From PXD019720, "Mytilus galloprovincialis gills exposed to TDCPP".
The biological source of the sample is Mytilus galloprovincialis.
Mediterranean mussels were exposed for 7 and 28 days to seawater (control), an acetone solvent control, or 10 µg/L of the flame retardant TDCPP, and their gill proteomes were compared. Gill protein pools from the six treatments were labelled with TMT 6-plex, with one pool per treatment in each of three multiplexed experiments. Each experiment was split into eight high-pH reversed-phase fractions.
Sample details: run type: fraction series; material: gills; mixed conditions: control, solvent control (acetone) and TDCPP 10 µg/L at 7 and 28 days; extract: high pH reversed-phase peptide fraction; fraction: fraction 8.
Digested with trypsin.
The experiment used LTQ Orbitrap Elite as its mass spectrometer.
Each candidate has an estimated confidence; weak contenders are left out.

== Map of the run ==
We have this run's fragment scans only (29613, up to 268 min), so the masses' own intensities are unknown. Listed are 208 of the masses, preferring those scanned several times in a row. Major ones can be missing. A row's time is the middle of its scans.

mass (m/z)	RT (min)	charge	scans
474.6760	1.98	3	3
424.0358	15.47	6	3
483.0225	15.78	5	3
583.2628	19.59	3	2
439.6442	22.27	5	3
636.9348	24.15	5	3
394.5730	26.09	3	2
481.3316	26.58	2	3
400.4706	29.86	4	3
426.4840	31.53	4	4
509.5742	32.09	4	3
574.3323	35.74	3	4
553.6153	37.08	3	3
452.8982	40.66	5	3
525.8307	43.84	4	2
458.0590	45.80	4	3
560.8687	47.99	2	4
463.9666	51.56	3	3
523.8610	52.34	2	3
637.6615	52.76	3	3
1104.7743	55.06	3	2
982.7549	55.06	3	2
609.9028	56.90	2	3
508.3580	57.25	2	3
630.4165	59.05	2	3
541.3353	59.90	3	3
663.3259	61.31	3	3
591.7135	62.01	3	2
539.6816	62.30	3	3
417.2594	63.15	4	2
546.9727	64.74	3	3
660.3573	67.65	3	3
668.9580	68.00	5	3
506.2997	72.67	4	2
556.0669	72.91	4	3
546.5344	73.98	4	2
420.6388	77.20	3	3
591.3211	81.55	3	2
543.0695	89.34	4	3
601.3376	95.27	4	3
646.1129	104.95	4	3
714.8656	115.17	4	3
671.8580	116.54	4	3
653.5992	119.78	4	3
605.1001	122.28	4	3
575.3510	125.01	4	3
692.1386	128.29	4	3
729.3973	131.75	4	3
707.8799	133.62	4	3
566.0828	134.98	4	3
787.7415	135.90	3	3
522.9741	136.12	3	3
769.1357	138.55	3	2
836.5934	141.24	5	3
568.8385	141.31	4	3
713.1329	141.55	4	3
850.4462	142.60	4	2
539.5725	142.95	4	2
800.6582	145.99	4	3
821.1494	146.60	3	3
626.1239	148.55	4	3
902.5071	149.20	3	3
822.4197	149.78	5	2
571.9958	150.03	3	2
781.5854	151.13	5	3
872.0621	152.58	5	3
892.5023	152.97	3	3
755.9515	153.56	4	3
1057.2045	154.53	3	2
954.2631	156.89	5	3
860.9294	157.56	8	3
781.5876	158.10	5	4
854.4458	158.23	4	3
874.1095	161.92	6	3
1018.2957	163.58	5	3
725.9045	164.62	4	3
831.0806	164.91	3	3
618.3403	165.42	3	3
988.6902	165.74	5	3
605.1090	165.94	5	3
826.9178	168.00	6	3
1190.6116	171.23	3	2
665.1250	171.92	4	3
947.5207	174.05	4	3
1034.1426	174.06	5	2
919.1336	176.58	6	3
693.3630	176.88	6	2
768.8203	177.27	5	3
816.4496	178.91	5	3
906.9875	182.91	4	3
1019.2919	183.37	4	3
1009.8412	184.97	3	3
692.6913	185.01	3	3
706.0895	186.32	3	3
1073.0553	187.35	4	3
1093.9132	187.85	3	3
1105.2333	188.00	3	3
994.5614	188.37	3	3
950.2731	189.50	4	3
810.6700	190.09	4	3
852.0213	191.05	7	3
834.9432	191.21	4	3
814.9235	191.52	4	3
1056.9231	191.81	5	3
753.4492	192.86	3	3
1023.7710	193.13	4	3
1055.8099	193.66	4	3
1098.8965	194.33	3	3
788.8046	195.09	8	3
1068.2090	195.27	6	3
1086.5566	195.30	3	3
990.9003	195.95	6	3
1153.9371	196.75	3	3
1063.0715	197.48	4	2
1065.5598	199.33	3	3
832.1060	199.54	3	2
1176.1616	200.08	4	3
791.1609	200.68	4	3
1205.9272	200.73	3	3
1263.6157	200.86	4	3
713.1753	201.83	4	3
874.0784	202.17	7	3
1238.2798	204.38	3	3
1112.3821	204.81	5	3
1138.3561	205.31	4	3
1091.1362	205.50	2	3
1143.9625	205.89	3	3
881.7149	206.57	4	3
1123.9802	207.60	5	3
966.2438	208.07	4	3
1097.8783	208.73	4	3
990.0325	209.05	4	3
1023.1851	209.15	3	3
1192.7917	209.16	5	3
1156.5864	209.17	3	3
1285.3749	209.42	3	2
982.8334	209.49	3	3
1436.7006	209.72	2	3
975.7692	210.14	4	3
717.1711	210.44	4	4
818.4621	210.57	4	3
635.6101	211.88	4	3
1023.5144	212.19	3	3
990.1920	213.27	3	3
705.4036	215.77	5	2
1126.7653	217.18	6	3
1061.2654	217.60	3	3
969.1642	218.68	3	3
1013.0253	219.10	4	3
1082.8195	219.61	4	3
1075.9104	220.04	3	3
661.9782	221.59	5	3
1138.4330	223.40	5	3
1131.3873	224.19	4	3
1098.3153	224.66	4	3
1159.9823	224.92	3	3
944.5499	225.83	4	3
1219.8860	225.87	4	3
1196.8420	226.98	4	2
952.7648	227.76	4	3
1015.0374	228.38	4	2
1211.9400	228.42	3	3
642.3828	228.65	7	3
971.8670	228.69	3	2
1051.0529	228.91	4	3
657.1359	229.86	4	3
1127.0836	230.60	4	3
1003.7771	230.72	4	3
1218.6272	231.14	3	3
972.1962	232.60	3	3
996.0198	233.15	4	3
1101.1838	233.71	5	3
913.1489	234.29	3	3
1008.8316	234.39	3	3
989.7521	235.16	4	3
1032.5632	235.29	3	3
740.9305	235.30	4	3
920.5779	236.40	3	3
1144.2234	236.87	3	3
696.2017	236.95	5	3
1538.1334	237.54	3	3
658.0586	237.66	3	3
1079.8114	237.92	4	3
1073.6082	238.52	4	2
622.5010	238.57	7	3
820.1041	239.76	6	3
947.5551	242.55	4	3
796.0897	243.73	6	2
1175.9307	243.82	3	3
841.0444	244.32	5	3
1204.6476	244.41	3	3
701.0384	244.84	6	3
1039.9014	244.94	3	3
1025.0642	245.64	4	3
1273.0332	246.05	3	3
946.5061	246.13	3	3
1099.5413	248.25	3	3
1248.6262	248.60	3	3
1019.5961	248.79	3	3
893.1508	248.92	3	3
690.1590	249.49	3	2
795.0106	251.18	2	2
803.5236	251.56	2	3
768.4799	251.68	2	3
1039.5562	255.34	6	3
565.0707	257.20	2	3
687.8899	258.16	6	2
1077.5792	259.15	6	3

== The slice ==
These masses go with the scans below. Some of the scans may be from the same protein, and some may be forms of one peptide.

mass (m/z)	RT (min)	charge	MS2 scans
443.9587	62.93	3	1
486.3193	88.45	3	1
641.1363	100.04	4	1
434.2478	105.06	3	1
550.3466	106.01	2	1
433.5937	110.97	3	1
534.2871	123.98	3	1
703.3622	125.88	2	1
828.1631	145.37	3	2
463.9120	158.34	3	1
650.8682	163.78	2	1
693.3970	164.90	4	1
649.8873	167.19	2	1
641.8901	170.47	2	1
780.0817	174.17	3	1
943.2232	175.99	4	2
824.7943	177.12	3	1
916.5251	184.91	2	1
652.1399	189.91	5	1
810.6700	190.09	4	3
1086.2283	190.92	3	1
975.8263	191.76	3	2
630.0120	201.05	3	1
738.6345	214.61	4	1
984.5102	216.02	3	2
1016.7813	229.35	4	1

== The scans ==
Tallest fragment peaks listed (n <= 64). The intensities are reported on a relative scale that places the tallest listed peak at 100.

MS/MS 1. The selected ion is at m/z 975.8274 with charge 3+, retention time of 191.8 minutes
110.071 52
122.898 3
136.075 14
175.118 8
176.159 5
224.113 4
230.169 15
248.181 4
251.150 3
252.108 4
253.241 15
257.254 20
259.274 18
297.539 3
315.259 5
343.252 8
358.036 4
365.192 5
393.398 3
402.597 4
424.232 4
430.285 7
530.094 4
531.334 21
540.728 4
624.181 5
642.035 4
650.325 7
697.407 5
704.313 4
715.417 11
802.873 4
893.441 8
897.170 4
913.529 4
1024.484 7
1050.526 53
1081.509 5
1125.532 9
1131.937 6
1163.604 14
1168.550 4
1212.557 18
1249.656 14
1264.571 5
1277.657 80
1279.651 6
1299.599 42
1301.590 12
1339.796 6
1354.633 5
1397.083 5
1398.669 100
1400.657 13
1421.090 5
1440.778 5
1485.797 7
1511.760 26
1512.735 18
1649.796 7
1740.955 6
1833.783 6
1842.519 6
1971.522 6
Marked peaks: 110.071 (imm(H)) | 136.075 (imm(Y)) | 175.118 (y1) | 224.113 (internal NH-CO) | 230.169 (intact tag) | 251.150 (internal HL) | 252.108 (internal NH) | 315.259 (a1) | 343.252 (b1) | 365.192 (internal LNH) | 430.285 (b2) | 531.334 (b3) | 650.325 (y5) | 697.407 (b5-H2O) | 715.417 (b5) | 893.441 (y8) | 1024.484 (y9) | 1050.526 (b8) | 1125.532 (y10) | 1163.604 (b9) | 1212.557 (y11) | 1249.656 (a10) | 1277.657 (b10) | 1299.599 (y12) | 1398.669 (y13) | 1511.760 (y14)
ID: [TMT6plex]-LSTPSYGDLNHLVSSTMSGVTTC[Carbamidomethyl]LR - 0.99

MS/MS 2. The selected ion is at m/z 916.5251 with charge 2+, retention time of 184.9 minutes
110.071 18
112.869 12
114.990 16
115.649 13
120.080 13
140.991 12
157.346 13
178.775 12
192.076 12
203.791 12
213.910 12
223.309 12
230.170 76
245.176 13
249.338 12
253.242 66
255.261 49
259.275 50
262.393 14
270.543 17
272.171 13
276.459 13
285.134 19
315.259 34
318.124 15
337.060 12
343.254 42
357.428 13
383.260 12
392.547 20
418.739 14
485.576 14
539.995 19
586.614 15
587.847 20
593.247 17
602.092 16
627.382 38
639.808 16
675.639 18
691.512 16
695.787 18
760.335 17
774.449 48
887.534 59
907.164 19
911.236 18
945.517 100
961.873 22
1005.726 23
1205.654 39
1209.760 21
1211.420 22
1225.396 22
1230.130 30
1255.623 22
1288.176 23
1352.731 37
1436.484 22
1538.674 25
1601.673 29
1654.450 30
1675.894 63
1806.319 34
Marked peaks: 110.071 (imm(H)) | 120.080 (imm(F)) | 230.170 (intact tag) | 315.259 (a1) | 343.254 (b1) | 627.382 (b3) | 774.449 (b4) | 887.534 (b5) | 945.517 (y9) | 1352.731 (y12)
ID: [TMT6plex]-LHFFIPGFAPLTSR - 0.90

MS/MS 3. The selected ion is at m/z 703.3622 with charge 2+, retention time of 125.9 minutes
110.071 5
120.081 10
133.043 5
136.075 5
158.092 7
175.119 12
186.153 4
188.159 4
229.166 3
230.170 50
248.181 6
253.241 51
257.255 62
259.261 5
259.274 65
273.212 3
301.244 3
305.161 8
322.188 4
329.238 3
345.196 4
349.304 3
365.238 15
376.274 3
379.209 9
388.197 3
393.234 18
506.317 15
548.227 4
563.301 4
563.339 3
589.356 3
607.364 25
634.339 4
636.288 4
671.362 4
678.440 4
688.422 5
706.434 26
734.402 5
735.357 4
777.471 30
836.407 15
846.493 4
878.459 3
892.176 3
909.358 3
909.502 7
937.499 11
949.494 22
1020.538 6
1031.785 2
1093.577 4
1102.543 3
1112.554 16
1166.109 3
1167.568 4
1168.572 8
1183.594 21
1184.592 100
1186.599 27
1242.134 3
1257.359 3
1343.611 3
Marked peaks: 120.081 (imm(F)) | 133.043 (imm(C(cam))) | 136.075 (imm(Y)) | 158.092 (y1-NH3) | 175.119 (y1) | 230.170 (intact tag) | 305.161 (y2-NH3) | 322.188 (y2) | 365.238 (a1) | 393.234 (b1) | 506.317 (b2) | 589.356 (b3-H2O) | 607.364 (b3) | 636.288 (y5-CH4SO) | 671.362 (precursor-CH4SO++) | 678.440 (a4) | 688.422 (b4-H2O) | 706.434 (b4) | 735.357 (y6-CH4SO) | 777.471 (b5) | 836.407 (y7-CH4SO) | 909.502 (a6) | 937.499 (b6) | 949.494 (y8-CH4SO) | 1020.538 (b7-CH4SO)
ID: [TMT6plex]-YLTVAC[Carbamidomethyl]M[Oxidation]FR - 0.99

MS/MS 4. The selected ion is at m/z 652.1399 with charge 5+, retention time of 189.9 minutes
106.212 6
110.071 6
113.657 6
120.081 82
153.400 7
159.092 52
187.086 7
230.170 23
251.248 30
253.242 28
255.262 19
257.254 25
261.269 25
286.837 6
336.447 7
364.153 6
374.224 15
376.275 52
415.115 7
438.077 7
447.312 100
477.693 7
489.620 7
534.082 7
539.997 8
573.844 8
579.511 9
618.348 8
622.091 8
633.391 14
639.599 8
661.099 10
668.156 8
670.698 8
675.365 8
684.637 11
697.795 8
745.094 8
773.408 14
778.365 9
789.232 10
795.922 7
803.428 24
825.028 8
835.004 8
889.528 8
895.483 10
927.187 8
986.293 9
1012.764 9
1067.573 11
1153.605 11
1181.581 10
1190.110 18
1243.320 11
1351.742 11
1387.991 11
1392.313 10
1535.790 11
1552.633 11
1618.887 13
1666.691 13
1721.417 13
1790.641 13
Marked peaks: 120.081 (imm(F)) | 159.092 (imm(W)) | 230.170 (intact tag) | 374.224 (b2) | 376.275 (y1) | 447.312 (y2) | 618.348 (b4) | 633.391 (y3) | 675.365 (b5) | 773.408 (b12++) | 803.428 (b6)
ID: [TMT6plex]-SGPFGQLFRPDNFVFGQSGAGNNWAK[TMT6plex] - 0.45; alternatively [TMT6plex]-SGPFGQIFRPDNFVFGQSGAGNNWAK[TMT6plex] - 0.45

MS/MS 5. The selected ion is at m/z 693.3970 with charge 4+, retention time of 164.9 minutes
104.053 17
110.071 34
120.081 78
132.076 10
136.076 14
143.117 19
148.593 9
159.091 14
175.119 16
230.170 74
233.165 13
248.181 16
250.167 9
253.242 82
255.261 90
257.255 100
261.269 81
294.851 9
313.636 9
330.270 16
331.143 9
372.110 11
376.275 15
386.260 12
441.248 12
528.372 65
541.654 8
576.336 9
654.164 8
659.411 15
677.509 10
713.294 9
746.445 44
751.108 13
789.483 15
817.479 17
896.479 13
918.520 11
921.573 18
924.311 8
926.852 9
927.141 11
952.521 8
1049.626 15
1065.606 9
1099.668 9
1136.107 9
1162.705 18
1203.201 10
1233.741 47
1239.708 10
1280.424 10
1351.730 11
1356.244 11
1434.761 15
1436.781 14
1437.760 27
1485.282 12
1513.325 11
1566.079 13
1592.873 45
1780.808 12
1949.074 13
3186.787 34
Marked peaks: 104.053 (imm(M)) | 120.081 (imm(F)) | 143.117 (a2) | 175.119 (y1) | 230.170 (intact tag) | 528.372 (b3) | 576.336 (internal K[TMT6plex]MS) | 659.411 (b4) | 746.445 (b5) | 789.483 (a6) | 817.479 (b6) | 918.520 (b7) | 921.573 (y5) | 1049.626 (y6) | 1065.606 (b8) | 1162.705 (y7) | 1233.741 (y8) | 1436.781 (b12) | 1592.873 (y12)
ID: GLK[TMT6plex]MSATFIGNSTAIQEIFK[TMT6plex]R - 0.50; alternatively GLK[TMT6plex]MSATFIGNSTAIQELFK[TMT6plex]R - 0.50

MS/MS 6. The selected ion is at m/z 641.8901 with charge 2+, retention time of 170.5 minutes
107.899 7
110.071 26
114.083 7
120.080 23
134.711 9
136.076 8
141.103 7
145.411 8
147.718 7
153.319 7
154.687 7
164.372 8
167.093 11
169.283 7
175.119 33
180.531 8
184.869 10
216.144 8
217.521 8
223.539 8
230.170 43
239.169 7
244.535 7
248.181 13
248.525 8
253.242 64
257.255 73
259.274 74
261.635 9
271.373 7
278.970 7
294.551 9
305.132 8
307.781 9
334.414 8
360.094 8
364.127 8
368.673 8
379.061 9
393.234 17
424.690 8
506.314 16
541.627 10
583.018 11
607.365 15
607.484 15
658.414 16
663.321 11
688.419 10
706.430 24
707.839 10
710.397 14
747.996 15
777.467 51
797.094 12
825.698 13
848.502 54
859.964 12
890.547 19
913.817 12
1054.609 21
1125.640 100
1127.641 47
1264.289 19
Marked peaks: 120.080 (imm(F)) | 136.076 (imm(Y)) | 175.119 (y1) | 230.170 (intact tag) | 393.234 (b1) | 506.314 (b2) | 607.365 (b3) | 688.419 (b4-H2O) | 706.430 (b4) | 777.467 (b5) | 848.502 (b6) | 890.547 (y8)
ID: [TMT6plex]-YLTVAAIFR - 0.99

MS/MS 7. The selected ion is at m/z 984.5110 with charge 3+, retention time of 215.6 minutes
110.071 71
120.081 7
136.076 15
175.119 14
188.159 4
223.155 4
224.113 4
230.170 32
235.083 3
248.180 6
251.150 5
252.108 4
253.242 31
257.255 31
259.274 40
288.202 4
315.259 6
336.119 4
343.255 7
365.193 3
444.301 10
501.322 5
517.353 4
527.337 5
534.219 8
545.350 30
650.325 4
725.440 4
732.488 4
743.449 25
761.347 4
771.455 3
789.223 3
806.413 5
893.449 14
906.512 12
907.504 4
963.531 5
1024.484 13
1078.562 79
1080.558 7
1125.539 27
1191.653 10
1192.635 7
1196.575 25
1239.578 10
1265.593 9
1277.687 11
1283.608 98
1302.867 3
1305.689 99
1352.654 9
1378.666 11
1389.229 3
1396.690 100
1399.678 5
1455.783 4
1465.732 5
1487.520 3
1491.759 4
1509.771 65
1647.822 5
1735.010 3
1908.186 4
Marked peaks: 110.071 (imm(H)) | 136.076 (imm(Y)) | 175.119 (y1) | 223.155 (internal HL-CO) | 224.113 (internal NH-CO) | 230.170 (intact tag) | 251.150 (internal HL) | 252.108 (internal NH) | 288.202 (y2) | 315.259 (a1) | 336.119 (internal YGD) | 343.255 (b1) | 365.193 (internal LNH) | 444.301 (b2) | 517.353 (a3) | 527.337 (b3-H2O) | 534.219 (internal PTYGD) | 545.350 (b3) | 650.325 (y5) | 725.440 (b5-H2O) | 743.449 (b5) | 806.413 (y7) | 893.449 (y8) | 906.512 (b6) | 963.531 (b7) | 1024.484 (y9) | 1078.562 (b8) | 1125.539 (y10) | 1191.653 (b9) | 1196.575 (y11) | 1265.593 (y12-H2O) | 1277.687 (a10) | 1283.608 (y12) | 1305.689 (b10) | 1396.690 (y13) | 1491.759 (y14-H2O) | 1509.771 (y14)
ID: [TMT6plex]-LTTPTYGDLNHLISATMSGVTTC[Carbamidomethyl]LR - 0.99

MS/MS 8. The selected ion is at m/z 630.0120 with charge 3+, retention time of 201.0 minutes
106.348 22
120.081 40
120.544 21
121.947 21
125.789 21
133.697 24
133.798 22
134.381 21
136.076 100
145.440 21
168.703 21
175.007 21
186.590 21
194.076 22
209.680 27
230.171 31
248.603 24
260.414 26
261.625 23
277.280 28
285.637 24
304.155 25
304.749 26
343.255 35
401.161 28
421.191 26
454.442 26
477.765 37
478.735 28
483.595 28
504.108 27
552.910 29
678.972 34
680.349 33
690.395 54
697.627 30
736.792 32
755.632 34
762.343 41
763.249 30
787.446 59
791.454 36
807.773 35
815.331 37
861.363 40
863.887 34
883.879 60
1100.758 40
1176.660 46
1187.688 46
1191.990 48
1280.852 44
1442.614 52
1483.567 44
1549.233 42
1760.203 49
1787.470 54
Marked peaks: 120.081 (imm(F)) | 136.076 (imm(Y)) | 230.171 (intact tag) | 343.255 (b1) | 690.395 (b4) | 787.446 (y7) | 791.454 (b5)
ID: [TMT6plex]-IPSYTYFPFTLGPR - 0.90

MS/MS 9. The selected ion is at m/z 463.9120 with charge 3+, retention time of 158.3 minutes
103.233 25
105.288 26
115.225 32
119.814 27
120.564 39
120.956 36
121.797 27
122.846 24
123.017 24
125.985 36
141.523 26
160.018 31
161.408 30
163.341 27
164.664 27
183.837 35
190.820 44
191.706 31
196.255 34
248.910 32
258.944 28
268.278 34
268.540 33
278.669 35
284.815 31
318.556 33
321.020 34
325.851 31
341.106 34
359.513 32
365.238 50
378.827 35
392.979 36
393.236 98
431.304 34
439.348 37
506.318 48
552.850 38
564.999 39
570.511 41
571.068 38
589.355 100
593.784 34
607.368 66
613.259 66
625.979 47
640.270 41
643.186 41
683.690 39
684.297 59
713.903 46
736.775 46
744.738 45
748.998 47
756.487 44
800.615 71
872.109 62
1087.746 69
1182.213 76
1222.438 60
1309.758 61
Relative to scan 3, the neutral mass is about 16.00 Da lighter. Recurring here: scan 3's b1, b2 and b3.
Marked peaks: 365.238 (a1) | 393.236 (b1) | 506.318 (b2) | 589.355 (b3-H2O) | 607.368 (b3) | 613.259 (y4) | 684.297 (y5)
ID: [TMT6plex]-YLTVAC[Carbamidomethyl]MFR - 0.99

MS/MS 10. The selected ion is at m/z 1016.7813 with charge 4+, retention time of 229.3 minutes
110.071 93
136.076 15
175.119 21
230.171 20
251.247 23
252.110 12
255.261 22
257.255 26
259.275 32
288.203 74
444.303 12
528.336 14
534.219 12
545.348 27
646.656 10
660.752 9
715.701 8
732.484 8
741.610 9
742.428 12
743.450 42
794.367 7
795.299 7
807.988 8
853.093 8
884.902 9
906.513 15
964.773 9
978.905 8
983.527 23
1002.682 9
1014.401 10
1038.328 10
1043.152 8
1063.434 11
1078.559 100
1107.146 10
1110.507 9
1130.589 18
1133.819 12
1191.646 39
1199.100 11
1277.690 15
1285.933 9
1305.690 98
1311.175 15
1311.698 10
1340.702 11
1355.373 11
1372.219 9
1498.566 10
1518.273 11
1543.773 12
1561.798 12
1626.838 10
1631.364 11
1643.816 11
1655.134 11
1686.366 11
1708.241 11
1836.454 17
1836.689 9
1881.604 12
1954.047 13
Marked peaks: 110.071 (imm(H)) | 136.076 (imm(Y)) | 175.119 (y1) | 230.171 (intact tag) | 252.110 (internal NH) | 288.203 (y2) | 444.303 (b2) | 534.219 (internal PTYGD) | 545.348 (b3) | 743.450 (b5) | 906.513 (b6) | 983.527 (y9) | 1078.559 (b8) | 1130.589 (y10) | 1191.646 (b9) | 1277.690 (a10) | 1305.690 (b10) | 1311.175 (y24++) | 1643.816 (y14-NH3)
ID: [TMT6plex]-LTTPTYGDLNHLISATMSGVTTC[Carbamidomethyl]LRFPGQLNADLR as its M+1 isotope - 0.90

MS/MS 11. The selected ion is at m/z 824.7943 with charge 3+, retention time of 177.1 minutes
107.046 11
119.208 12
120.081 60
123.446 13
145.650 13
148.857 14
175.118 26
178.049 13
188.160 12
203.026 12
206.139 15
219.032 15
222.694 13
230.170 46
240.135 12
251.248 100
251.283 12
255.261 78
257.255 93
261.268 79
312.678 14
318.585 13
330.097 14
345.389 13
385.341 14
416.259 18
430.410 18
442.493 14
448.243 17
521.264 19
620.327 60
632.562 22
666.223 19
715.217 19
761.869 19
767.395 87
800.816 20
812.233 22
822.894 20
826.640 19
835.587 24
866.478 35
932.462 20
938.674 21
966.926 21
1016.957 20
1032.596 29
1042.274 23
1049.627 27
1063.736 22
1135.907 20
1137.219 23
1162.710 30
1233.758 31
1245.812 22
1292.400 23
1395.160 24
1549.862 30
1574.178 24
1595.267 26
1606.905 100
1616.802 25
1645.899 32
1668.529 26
Marked peaks: 120.081 (imm(F)) | 175.118 (y1) | 230.170 (intact tag) | 448.243 (b2) | 620.327 (b4) | 767.395 (b5) | 1032.596 (y6-NH3) | 1049.627 (y6) | 1162.710 (y7) | 1233.758 (y8) | 1606.905 (y12)
ID: [TMT6plex]-MSATFVGNTTAIQELFK[TMT6plex]R - 0.98

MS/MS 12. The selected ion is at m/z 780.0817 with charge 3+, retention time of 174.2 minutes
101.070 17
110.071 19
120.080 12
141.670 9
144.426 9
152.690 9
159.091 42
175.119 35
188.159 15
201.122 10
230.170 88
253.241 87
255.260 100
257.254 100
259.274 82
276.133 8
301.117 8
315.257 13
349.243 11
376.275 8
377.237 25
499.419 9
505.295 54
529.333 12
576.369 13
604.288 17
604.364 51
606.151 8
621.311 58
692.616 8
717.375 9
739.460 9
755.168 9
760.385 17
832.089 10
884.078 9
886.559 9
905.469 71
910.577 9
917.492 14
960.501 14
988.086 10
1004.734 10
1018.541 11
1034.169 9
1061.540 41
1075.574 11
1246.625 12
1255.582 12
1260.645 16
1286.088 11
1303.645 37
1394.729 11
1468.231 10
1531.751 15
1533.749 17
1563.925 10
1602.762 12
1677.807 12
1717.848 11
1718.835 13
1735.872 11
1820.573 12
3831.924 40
Marked peaks: 101.070 (imm(Q)) | 120.080 (imm(F)) | 159.091 (imm(W)) | 175.119 (y1) | 201.122 (internal SI) | 230.170 (intact tag) | 349.243 (a1) | 377.237 (b1) | 505.295 (b2) | 576.369 (a3) | 604.288 (y4-NH3) | 604.364 (b3) | 621.311 (y4) | 717.375 (y12++) | 760.385 (y5-NH3) | 905.469 (b5) | 960.501 (y7-NH3) | 1061.540 (y8-NH3) | 1075.574 (b7) | 1246.625 (y10-NH3) | 1260.645 (b9) | 1303.645 (y11-NH3) | 1531.751 (y13-NH3) | 1717.848 (y14-NH3)
ID: [TMT6plex]-FQVWDLGGQTSIRPYWR - 0.99

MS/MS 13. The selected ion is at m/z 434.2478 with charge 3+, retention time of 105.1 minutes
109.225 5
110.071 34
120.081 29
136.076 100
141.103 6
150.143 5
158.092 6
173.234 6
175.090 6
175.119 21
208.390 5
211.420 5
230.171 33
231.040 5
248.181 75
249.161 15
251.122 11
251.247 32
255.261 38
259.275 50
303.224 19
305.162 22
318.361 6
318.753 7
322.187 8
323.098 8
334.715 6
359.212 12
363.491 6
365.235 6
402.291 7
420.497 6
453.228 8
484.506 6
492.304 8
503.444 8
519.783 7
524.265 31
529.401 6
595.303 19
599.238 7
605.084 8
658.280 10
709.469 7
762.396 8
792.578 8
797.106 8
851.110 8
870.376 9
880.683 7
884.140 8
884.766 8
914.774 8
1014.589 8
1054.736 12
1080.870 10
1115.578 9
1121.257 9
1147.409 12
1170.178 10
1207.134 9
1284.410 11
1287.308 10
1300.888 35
Marked peaks: 120.081 (imm(F)) | 136.076 (imm(Y)) | 158.092 (y1-NH3) | 175.119 (y1) | 230.171 (intact tag) | 305.162 (y2-NH3) | 322.187 (y2) | 365.235 (a1) | 453.228 (y3) | 524.265 (y4) | 595.303 (y5)
ID: [TMT6plex]-YLTVAAMFR - 0.99

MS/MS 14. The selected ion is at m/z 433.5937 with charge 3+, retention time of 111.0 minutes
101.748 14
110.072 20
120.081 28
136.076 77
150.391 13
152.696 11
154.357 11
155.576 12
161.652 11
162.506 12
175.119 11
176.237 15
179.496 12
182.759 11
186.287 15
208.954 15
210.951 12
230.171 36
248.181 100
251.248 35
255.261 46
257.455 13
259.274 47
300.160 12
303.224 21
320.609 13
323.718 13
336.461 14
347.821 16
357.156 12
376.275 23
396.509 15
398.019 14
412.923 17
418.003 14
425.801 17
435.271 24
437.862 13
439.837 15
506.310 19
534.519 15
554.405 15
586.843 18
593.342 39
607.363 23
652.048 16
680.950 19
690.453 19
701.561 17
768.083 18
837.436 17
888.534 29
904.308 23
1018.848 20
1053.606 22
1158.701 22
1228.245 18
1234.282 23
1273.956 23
Marked peaks: 120.081 (imm(F)) | 136.076 (imm(Y)) | 175.119 (y1) | 230.171 (intact tag) | 435.271 (y3) | 506.310 (b2) | 593.342 (y5) | 607.363 (b3) | 888.534 (y8-H2O)
ID: [TMT6plex]-YLTVSALFR - 0.95

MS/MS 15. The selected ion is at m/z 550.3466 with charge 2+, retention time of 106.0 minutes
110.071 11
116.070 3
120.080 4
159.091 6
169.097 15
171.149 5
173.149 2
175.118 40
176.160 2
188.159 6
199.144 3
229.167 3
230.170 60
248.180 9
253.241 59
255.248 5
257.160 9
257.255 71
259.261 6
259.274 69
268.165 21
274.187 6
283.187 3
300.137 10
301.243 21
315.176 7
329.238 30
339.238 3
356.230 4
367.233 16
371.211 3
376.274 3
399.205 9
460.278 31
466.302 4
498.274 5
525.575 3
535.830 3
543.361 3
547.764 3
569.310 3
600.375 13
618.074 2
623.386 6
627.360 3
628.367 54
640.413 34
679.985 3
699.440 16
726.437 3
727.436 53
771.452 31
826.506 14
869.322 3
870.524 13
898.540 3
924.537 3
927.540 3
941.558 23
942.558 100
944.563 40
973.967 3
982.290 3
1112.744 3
Marked peaks: 175.118 (y1) | 230.170 (intact tag) | 257.160 (y2-NH3) | 268.165 (internal PAV) | 274.187 (y2) | 300.137 (internal MPA) | 301.243 (a1) | 329.238 (b1) | 356.230 (y3-NH3) | 367.233 (internal PAVV) | 399.205 (internal MPAV) | 460.278 (b2) | 466.302 (internal PAVVV) | 543.361 (y5) | 600.375 (a4) | 623.386 (y6-NH3) | 628.367 (b4) | 640.413 (y6) | 699.440 (a5) | 727.436 (b5) | 771.452 (y7) | 826.506 (b6)
ID: [TMT6plex]-VMPAVVVR - 0.99

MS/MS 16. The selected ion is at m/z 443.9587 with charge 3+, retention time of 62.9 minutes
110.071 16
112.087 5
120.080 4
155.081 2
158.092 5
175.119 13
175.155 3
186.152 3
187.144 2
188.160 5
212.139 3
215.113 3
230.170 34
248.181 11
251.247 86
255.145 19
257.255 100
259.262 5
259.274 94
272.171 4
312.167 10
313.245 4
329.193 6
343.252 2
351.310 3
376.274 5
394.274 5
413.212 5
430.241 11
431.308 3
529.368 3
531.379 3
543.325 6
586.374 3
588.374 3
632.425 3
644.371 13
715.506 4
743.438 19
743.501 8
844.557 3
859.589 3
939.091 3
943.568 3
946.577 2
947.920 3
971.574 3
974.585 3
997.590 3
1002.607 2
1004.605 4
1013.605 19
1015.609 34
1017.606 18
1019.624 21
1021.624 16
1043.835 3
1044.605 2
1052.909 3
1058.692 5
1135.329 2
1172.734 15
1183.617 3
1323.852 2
Marked peaks: 112.087 (imm(R-NH3)) | 158.092 (y1-NH3) | 175.119 (y1) | 230.170 (intact tag) | 255.145 (y2-NH3) | 272.171 (y2) | 312.167 (y3-NH3) | 329.193 (y3) | 394.274 (b3++) | 413.212 (y4-NH3) | 430.241 (y4) | 543.325 (y5) | 644.371 (y6) | 743.438 (y7) | 1058.692 (b6)
ID: [TMT6plex]-K[TMT6plex]VTITGPR - 0.99

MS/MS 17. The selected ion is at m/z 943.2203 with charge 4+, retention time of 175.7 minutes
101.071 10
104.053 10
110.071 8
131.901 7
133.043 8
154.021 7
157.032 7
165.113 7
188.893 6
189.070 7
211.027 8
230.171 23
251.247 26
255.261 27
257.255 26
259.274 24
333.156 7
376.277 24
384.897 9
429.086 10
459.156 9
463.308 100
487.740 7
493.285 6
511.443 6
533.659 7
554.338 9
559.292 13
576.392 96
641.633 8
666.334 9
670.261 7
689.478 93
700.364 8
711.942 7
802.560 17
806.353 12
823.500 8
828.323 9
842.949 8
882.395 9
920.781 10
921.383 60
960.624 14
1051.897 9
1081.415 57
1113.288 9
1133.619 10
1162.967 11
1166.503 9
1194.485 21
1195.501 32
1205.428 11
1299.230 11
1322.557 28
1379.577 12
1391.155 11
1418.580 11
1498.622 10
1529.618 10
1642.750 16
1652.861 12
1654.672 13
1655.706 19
Marked peaks: 101.071 (imm(Q)) | 104.053 (imm(M)) | 110.071 (imm(H)) | 133.043 (imm(C(cam))) | 189.070 (internal GM) | 230.171 (intact tag) | 333.156 (internal QGF) | 376.277 (y1) | 463.308 (y2) | 559.292 (b3) | 576.392 (y3) | 689.478 (y4) | 802.560 (y5) | 806.353 (b5) | 921.383 (b6) | 960.624 (y7) | 1081.415 (b7) | 1166.503 (a8) | 1194.485 (b8) | 1322.557 (b9) | 1379.577 (b10)
ID: [TMT6plex]-EAESC[Carbamidomethyl]DC[Carbamidomethyl]LQGFQLTHSLGGGTGSGMGTLLISK[TMT6plex] - 0.55; alternatively [TMT6plex]-EAESC[Carbamidomethyl]DC[Carbamidomethyl]LQGFQLTHSLGGGTGAGM[Oxidation]GTLLISK[TMT6plex] - 0.35

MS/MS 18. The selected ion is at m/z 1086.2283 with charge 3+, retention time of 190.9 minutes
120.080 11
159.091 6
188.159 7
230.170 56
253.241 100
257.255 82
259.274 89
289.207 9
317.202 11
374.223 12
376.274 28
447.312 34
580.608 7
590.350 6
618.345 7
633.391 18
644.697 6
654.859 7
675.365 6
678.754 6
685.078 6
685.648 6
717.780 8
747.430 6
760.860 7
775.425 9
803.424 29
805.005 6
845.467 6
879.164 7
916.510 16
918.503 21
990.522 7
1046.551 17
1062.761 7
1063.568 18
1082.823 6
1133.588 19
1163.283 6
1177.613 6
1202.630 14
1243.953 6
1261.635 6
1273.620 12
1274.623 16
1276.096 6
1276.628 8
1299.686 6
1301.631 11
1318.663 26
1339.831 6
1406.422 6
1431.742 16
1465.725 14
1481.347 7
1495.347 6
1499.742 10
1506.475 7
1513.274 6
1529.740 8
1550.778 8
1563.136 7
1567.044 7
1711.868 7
Marked peaks: 120.080 (imm(F)) | 159.091 (imm(W)) | 230.170 (intact tag) | 289.207 (a1) | 317.202 (b1) | 374.223 (b2) | 376.274 (y1) | 447.312 (y2) | 590.350 (a4) | 618.345 (b4) | 633.391 (y3) | 675.365 (b5) | 747.430 (y4) | 775.425 (a6) | 803.424 (b6) | 916.510 (b7) | 918.503 (y6) | 1046.551 (y8) | 1063.568 (b8) | 1133.588 (y9) | 1202.630 (b9-NH3) | 1261.635 (y10) | 1299.686 (b10-NH3) | 1301.631 (y11-NH3) | 1318.663 (y11) | 1431.742 (b11) | 1465.725 (y12) | 1711.868 (y14)
ID: [TMT6plex]-SGPFGQLFRPDNFVFGQSGAGNNWAK[TMT6plex] - 0.50; alternatively [TMT6plex]-SGPFGQIFRPDNFVFGQSGAGNNWAK[TMT6plex] - 0.50

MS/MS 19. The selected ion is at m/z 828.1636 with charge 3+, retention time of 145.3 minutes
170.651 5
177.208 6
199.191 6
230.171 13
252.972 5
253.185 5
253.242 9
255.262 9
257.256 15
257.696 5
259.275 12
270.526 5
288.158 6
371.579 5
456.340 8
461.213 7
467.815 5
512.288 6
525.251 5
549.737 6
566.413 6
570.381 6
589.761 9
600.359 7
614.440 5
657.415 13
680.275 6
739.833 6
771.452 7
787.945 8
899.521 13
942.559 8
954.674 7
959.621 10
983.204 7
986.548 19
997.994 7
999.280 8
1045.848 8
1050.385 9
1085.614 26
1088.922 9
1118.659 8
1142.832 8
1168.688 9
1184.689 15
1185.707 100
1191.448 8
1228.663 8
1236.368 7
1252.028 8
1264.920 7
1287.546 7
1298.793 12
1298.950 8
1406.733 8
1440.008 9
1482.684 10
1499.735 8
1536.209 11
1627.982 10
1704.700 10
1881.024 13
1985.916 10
Marked peaks: 230.171 (intact tag) | 456.340 (b2) | 570.381 (b3) | 657.415 (b4) | 771.452 (b5) | 899.521 (b6) | 959.621 (y7) | 986.548 (b7) | 1085.614 (b8) | 1168.688 (y9-NH3) | 1184.689 (b9) | 1185.707 (y9) | 1298.793 (y10)
ID: [TMT6plex]-ILNSNQSVVIPEGLTGK[TMT6plex]VR - 0.99

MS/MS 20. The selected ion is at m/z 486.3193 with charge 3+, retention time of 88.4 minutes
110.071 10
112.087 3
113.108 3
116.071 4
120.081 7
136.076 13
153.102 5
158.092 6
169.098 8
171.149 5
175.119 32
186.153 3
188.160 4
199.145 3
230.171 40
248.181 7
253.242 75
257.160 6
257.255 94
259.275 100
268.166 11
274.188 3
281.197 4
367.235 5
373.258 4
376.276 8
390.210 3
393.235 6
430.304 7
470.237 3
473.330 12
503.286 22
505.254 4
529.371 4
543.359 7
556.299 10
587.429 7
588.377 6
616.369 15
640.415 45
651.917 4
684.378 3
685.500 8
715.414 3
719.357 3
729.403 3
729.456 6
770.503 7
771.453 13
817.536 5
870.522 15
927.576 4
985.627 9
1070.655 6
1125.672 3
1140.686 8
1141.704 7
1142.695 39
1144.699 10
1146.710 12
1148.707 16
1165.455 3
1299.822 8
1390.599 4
Compared with scan 15, the neutral mass is about 357.26 Da heavier. Recurring here: scan 15's y1, y2, y5, y6 and y7. Moved by the same mass: that scan's b2 to 817.536 (b3 here), b4 to 985.627 (b5 here).
Marked peaks: 112.087 (imm(R-NH3)) | 158.092 (y1-NH3) | 175.119 (y1) | 230.171 (intact tag) | 257.160 (y2-NH3) | 274.188 (y2) | 373.258 (y3) | 543.359 (y5) | 587.429 (b1) | 640.415 (y6) | 771.453 (y7) | 817.536 (b3) | 870.522 (y8) | 985.627 (b5)
ID: [TMT6plex]-K[TMT6plex]VMPAVVVR - 0.99

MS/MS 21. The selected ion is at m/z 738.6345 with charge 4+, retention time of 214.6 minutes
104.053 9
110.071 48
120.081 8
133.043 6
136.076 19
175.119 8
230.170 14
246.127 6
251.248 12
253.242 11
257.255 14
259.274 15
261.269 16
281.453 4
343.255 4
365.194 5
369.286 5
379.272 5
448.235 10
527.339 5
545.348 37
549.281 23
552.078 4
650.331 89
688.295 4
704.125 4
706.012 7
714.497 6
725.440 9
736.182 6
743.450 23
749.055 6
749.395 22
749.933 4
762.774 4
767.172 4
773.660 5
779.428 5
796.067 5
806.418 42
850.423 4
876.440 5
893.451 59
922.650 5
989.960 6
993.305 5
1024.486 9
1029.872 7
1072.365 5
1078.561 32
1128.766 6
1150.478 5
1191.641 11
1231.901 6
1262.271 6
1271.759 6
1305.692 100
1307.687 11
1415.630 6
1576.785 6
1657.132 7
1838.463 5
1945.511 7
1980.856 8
Same neutral mass as scan 7, in a different charge state. Recurring here: scan 7's b8, b9, b10, y1, y5, y7, y8 and y9.
Marked peaks: 104.053 (imm(M)) | 110.071 (imm(H)) | 133.043 (imm(C(cam))) | 136.076 (imm(Y)) | 175.119 (y1) | 230.170 (intact tag) | 343.255 (b1) | 365.194 (internal LNH) | 448.235 (y3) | 527.339 (b3-H2O) | 545.348 (b3) | 549.281 (y4) | 650.331 (y5) | 725.440 (b5-H2O) | 743.450 (b5) | 749.395 (y6) | 806.418 (y7) | 893.451 (y8) | 1024.486 (y9) | 1078.561 (b8) | 1191.641 (b9) | 1305.692 (b10)
ID: [TMT6plex]-LTTPTYGDLNHLISATMSGVTTC[Carbamidomethyl]LR - 0.99

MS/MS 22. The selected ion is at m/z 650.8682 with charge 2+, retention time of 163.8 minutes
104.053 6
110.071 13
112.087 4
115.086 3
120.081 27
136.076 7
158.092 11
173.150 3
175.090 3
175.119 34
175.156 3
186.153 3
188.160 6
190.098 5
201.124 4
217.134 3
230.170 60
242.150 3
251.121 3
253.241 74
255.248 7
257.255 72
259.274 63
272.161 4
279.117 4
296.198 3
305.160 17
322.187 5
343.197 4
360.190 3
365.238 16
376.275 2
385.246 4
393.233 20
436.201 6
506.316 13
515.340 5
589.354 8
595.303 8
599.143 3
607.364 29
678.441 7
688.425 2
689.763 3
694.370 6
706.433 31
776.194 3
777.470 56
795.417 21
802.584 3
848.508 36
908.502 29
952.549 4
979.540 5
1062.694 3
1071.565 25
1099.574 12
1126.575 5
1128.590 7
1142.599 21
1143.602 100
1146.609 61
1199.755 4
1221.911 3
The same neutral mass as scan 13, at another charge, but 59 min later. The peaks in common include scan 13's y1, y2 and y5.
Marked peaks: 104.053 (imm(M)) | 112.087 (imm(R-NH3)) | 120.081 (imm(F)) | 136.076 (imm(Y)) | 158.092 (y1-NH3) | 175.119 (y1) | 230.170 (intact tag) | 242.150 (internal VAA) | 272.161 (internal TVA) | 305.160 (y2-NH3) | 322.187 (y2) | 343.197 (internal TVAA) | 365.238 (a1) | 385.246 (internal LTVA) | 393.233 (b1) | 436.201 (y3-NH3) | 506.316 (b2) | 589.354 (b3-H2O) | 595.303 (y5) | 607.364 (b3) | 678.441 (a4) | 688.425 (b4-H2O) | 694.370 (y6) | 706.433 (b4) | 777.470 (b5) | 795.417 (y7) | 848.508 (b6) | 908.502 (y8) | 979.540 (b7)
ID: [TMT6plex]-YLTVAAMFR - 0.99

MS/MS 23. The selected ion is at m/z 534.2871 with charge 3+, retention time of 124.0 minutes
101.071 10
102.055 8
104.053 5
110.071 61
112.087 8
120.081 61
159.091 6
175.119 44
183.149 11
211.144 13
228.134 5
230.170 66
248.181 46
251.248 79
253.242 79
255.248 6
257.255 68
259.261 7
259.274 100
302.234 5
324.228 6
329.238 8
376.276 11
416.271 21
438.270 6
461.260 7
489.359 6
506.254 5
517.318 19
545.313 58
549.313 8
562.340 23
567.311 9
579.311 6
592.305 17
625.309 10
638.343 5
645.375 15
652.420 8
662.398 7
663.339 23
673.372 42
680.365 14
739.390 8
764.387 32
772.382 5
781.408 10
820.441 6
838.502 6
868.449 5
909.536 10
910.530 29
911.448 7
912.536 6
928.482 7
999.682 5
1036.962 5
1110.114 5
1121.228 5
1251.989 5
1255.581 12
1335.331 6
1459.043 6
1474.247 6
Marked peaks: 101.071 (imm(Q)) | 102.055 (imm(E)) | 104.053 (imm(M)) | 112.087 (imm(R-NH3)) | 120.081 (imm(F)) | 175.119 (y1) | 230.170 (intact tag) | 329.238 (b1) | 416.271 (b2) | 461.260 (y3-NH3) | 506.254 (internal AMFR) | 517.318 (a3) | 545.313 (b3) | 592.305 (y4-NH3) | 645.375 (a4) | 663.339 (y5-NH3) | 673.372 (b4) | 680.365 (y5) | 764.387 (y6-NH3) | 781.408 (y6) | 820.441 (b5) | 911.448 (y7-NH3) | 928.482 (y7) | 1255.581 (y10-NH3)
ID: [TMT6plex]-VSEQFTAMFRR - 0.99

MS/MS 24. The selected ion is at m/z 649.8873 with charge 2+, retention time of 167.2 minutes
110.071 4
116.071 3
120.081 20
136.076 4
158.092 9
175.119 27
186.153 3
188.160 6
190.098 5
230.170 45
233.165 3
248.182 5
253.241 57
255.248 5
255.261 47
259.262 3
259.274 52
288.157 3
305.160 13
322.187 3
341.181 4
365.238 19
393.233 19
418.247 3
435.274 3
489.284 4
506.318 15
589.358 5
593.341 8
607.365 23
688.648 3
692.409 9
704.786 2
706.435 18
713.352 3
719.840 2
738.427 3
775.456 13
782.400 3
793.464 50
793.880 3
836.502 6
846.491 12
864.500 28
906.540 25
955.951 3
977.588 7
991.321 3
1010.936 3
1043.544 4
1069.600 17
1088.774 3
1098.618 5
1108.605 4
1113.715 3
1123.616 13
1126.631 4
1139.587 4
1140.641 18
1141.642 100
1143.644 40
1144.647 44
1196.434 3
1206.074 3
The same neutral mass as scan 14, in a different charge state, but 56 min later. Shared peaks include that scan's b2, b3, y1, y3 and y5.
Marked peaks: 120.081 (imm(F)) | 136.076 (imm(Y)) | 158.092 (y1-NH3) | 175.119 (y1) | 230.170 (intact tag) | 288.157 (internal TVS) | 305.160 (y2-NH3) | 322.187 (y2) | 365.238 (a1) | 393.233 (b1) | 418.247 (y3-NH3) | 435.274 (y3) | 489.284 (y4-NH3) | 506.318 (b2) | 589.358 (b3-H2O) | 593.341 (y5) | 607.365 (b3) | 692.409 (y6) | 706.435 (b4) | 775.456 (b5-H2O) | 793.464 (b5) | 836.502 (a6) | 846.491 (b6-H2O) | 864.500 (b6) | 906.540 (y8) | 977.588 (b7)
ID: [TMT6plex]-YLTVSALFR - 0.99

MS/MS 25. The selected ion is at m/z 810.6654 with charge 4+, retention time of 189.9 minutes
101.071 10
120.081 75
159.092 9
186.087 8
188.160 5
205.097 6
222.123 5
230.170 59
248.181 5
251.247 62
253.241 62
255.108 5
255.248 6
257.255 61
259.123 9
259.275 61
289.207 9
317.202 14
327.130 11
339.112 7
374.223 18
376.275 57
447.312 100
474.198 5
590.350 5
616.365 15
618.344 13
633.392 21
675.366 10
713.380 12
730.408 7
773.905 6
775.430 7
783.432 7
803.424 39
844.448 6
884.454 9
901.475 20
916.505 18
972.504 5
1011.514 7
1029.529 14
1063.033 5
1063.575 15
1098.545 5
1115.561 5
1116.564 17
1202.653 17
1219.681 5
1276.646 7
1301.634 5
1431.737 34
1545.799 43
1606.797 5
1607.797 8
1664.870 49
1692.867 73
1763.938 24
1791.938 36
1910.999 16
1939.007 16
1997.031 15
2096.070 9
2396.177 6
Marked peaks: 101.071 (imm(Q)) | 120.081 (imm(F)) | 159.092 (imm(W)) | 186.087 (internal GQ) | 205.097 (internal FG) | 230.170 (intact tag) | 289.207 (a1) | 317.202 (b1) | 327.130 (internal PDN) | 374.223 (b2) | 376.275 (y1) | 447.312 (y2) | 474.198 (internal PDNF) | 590.350 (a4) | 616.365 (y3-NH3) | 618.344 (b4) | 633.392 (y3) | 675.366 (b5) | 713.380 (y4-NH3) | 730.408 (y4) | 775.430 (a6) | 803.424 (b6) | 844.448 (y5) | 884.454 (y6-NH3) | 901.475 (y6) | 916.505 (b7) | 972.504 (y7) | 1029.529 (y8) | 1063.575 (b8) | 1098.545 (y9-H2O) | 1116.564 (y9) | 1202.653 (b9-NH3) | 1219.681 (b9) | 1301.634 (y11) | 1545.799 (b12) | 1664.870 (a13) | 1692.867 (b13) | 1763.938 (a14) | 1791.938 (b14) | 1910.999 (a15) | 1939.007 (b15) | 2396.177 (b21)
ID: [TMT6plex]-SGPFGQLFRPDNFVFGQSGAGNN[Ammonia-loss]WAK[TMT6plex] - 0.70; alternatively something else - 0.30

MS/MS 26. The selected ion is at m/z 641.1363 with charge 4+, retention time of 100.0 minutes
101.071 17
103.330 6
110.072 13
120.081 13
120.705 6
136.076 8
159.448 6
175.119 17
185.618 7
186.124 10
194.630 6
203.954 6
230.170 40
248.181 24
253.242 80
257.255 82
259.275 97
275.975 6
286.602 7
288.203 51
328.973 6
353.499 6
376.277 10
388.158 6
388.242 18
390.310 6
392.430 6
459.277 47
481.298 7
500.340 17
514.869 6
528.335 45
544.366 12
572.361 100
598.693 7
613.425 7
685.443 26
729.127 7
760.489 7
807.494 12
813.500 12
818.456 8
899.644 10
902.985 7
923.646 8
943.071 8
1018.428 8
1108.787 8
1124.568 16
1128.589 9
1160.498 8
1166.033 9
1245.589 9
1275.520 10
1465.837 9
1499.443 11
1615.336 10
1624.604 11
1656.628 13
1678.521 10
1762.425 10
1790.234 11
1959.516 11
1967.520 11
Marked peaks: 101.071 (imm(Q)) | 175.119 (y1) | 230.170 (intact tag) | 288.203 (y2) | 388.242 (b2) | 459.277 (b3) | 544.366 (a4) | 572.361 (b4) | 685.443 (b5) | 760.489 (y4) | 813.500 (b6)
ID: [TMT6plex]-SAALIQQSTTVK[TMT6plex]DK[TMT6plex]DIR - 0.99

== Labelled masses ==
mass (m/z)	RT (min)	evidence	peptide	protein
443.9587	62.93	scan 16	[TMT6plex]-K[TMT6plex]VTITGPR	Large ribosomal subunit protein uL6 (A0A8B6D5A0)
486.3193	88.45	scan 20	[TMT6plex]-K[TMT6plex]VMPAVVVR	Large ribosomal subunit protein uL14 (A0A3R5Q2L8)
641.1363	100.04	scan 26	[TMT6plex]-SAALIQQSTTVK[TMT6plex]DK[TMT6plex]DIR	Large ribosomal subunit protein uL6 (A0A8B6D5A0)
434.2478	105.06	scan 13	[TMT6plex]-YLTVAAMFR	Tubulin beta chain (A0A8B6EYF6)
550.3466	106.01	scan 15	[TMT6plex]-VMPAVVVR	Large ribosomal subunit protein uL14 (A0A3R5Q2L8)
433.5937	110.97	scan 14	[TMT6plex]-YLTVSALFR	a variant or close relative of Tubulin beta chain (A0A8B6EYF6)
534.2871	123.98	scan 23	[TMT6plex]-VSEQFTAMFRR	Tubulin beta chain (A0A8B6EYF6)
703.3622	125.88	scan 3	[TMT6plex]-YLTVAC[Carbamidomethyl]M[Oxidation]FR	a variant or close relative of Tubulin beta chain (A0A8B6EYF6)
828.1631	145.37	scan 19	[TMT6plex]-ILNSNQSVVIPEGLTGK[TMT6plex]VR	Large ribosomal subunit protein uL6 (A0A8B6D5A0)
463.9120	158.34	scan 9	[TMT6plex]-YLTVAC[Carbamidomethyl]MFR	a variant or close relative of Tubulin beta chain (A0A8B6EYF6)
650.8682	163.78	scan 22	[TMT6plex]-YLTVAAMFR	Tubulin beta chain (A0A8B6EYF6)
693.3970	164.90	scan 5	GLK[TMT6plex]MSATFIGNSTAIQEIFK[TMT6plex]R (I or L uncertain)	Tubulin beta chain (A0A8B6EYF6)
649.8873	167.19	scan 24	[TMT6plex]-YLTVSALFR	a variant or close relative of Tubulin beta chain (A0A8B6EYF6)
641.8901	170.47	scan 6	[TMT6plex]-YLTVAAIFR	a variant or close relative of Tubulin beta chain (A0A8B6EYF6)
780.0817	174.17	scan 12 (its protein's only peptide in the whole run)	[TMT6plex]-FQVWDLGGQTSIRPYWR	ADP-ribosylation factor-like protein 1 (A0A8B6F0T5) (rests on one peptide)
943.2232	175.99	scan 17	[TMT6plex]-EAESC[Carbamidomethyl]DC[Carbamidomethyl]LQGFQLTHSLGGGTGSGMGTLLISK[TMT6plex] (uncertain)	-
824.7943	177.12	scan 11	[TMT6plex]-MSATFVGNTTAIQELFK[TMT6plex]R	a variant or close relative of Tubulin beta chain (A0A8B6EYF6)
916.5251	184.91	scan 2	[TMT6plex]-LHFFIPGFAPLTSR	a variant or close relative of Tubulin beta chain (A0A8B6EYF6)
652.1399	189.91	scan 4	[TMT6plex]-SGPFGQLFRPDNFVFGQSGAGNNWAK[TMT6plex] (I or L uncertain)	Tubulin beta chain (A0A8B6EYF6)
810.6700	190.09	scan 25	[TMT6plex]-SGPFGQLFRPDNFVFGQSGAGNN[Ammonia-loss]WAK[TMT6plex] (uncertain)	Tubulin beta chain (A0A8B6EYF6), if the peptide is right
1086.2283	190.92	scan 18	[TMT6plex]-SGPFGQLFRPDNFVFGQSGAGNNWAK[TMT6plex] (I or L uncertain)	Tubulin beta chain (A0A8B6EYF6)
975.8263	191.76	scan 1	[TMT6plex]-LSTPSYGDLNHLVSSTMSGVTTC[Carbamidomethyl]LR	a variant or close relative of Tubulin beta chain (A0A8B6EYF6)
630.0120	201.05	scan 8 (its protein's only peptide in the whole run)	[TMT6plex]-IPSYTYFPFTLGPR	Cholesterol 24-hydroxylase (A0A8B6GZJ7) (rests on one peptide)
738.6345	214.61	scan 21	[TMT6plex]-LTTPTYGDLNHLISATMSGVTTC[Carbamidomethyl]LR	a variant or close relative of Tubulin beta chain (A0A8B6EYF6)
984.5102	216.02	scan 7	[TMT6plex]-LTTPTYGDLNHLISATMSGVTTC[Carbamidomethyl]LR	a variant or close relative of Tubulin beta chain (A0A8B6EYF6)
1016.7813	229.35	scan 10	[TMT6plex]-LTTPTYGDLNHLISATMSGVTTC[Carbamidomethyl]LRFPGQLNADLR as its M+1 isotope	a variant or close relative of Tubulin beta chain (A0A8B6EYF6)

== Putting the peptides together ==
- Scans 1, 2, 3, 4, 5, 6, 7, 9, 10, 11, 13, 14, 18, 21, 22, 23 and 24: 12 peptides of Tubulin beta chain (MGAL_10B065237, A0A8B6EYF6) or of its close relatives. Scan 25 may belong here too.
- Scans 15 and 20: 2 peptides of Large ribosomal subunit protein uL14 (AM593_04477, A0A3R5Q2L8). These scans cover residues 58-66 of its 109 residues.
- Scans 16, 19 and 26: 3 peptides of Large ribosomal subunit protein uL6 (MGAL_10B005528, A0A8B6D5A0). These scans cover residues 36-54, 57-64 and 187-203 of its 218 residues.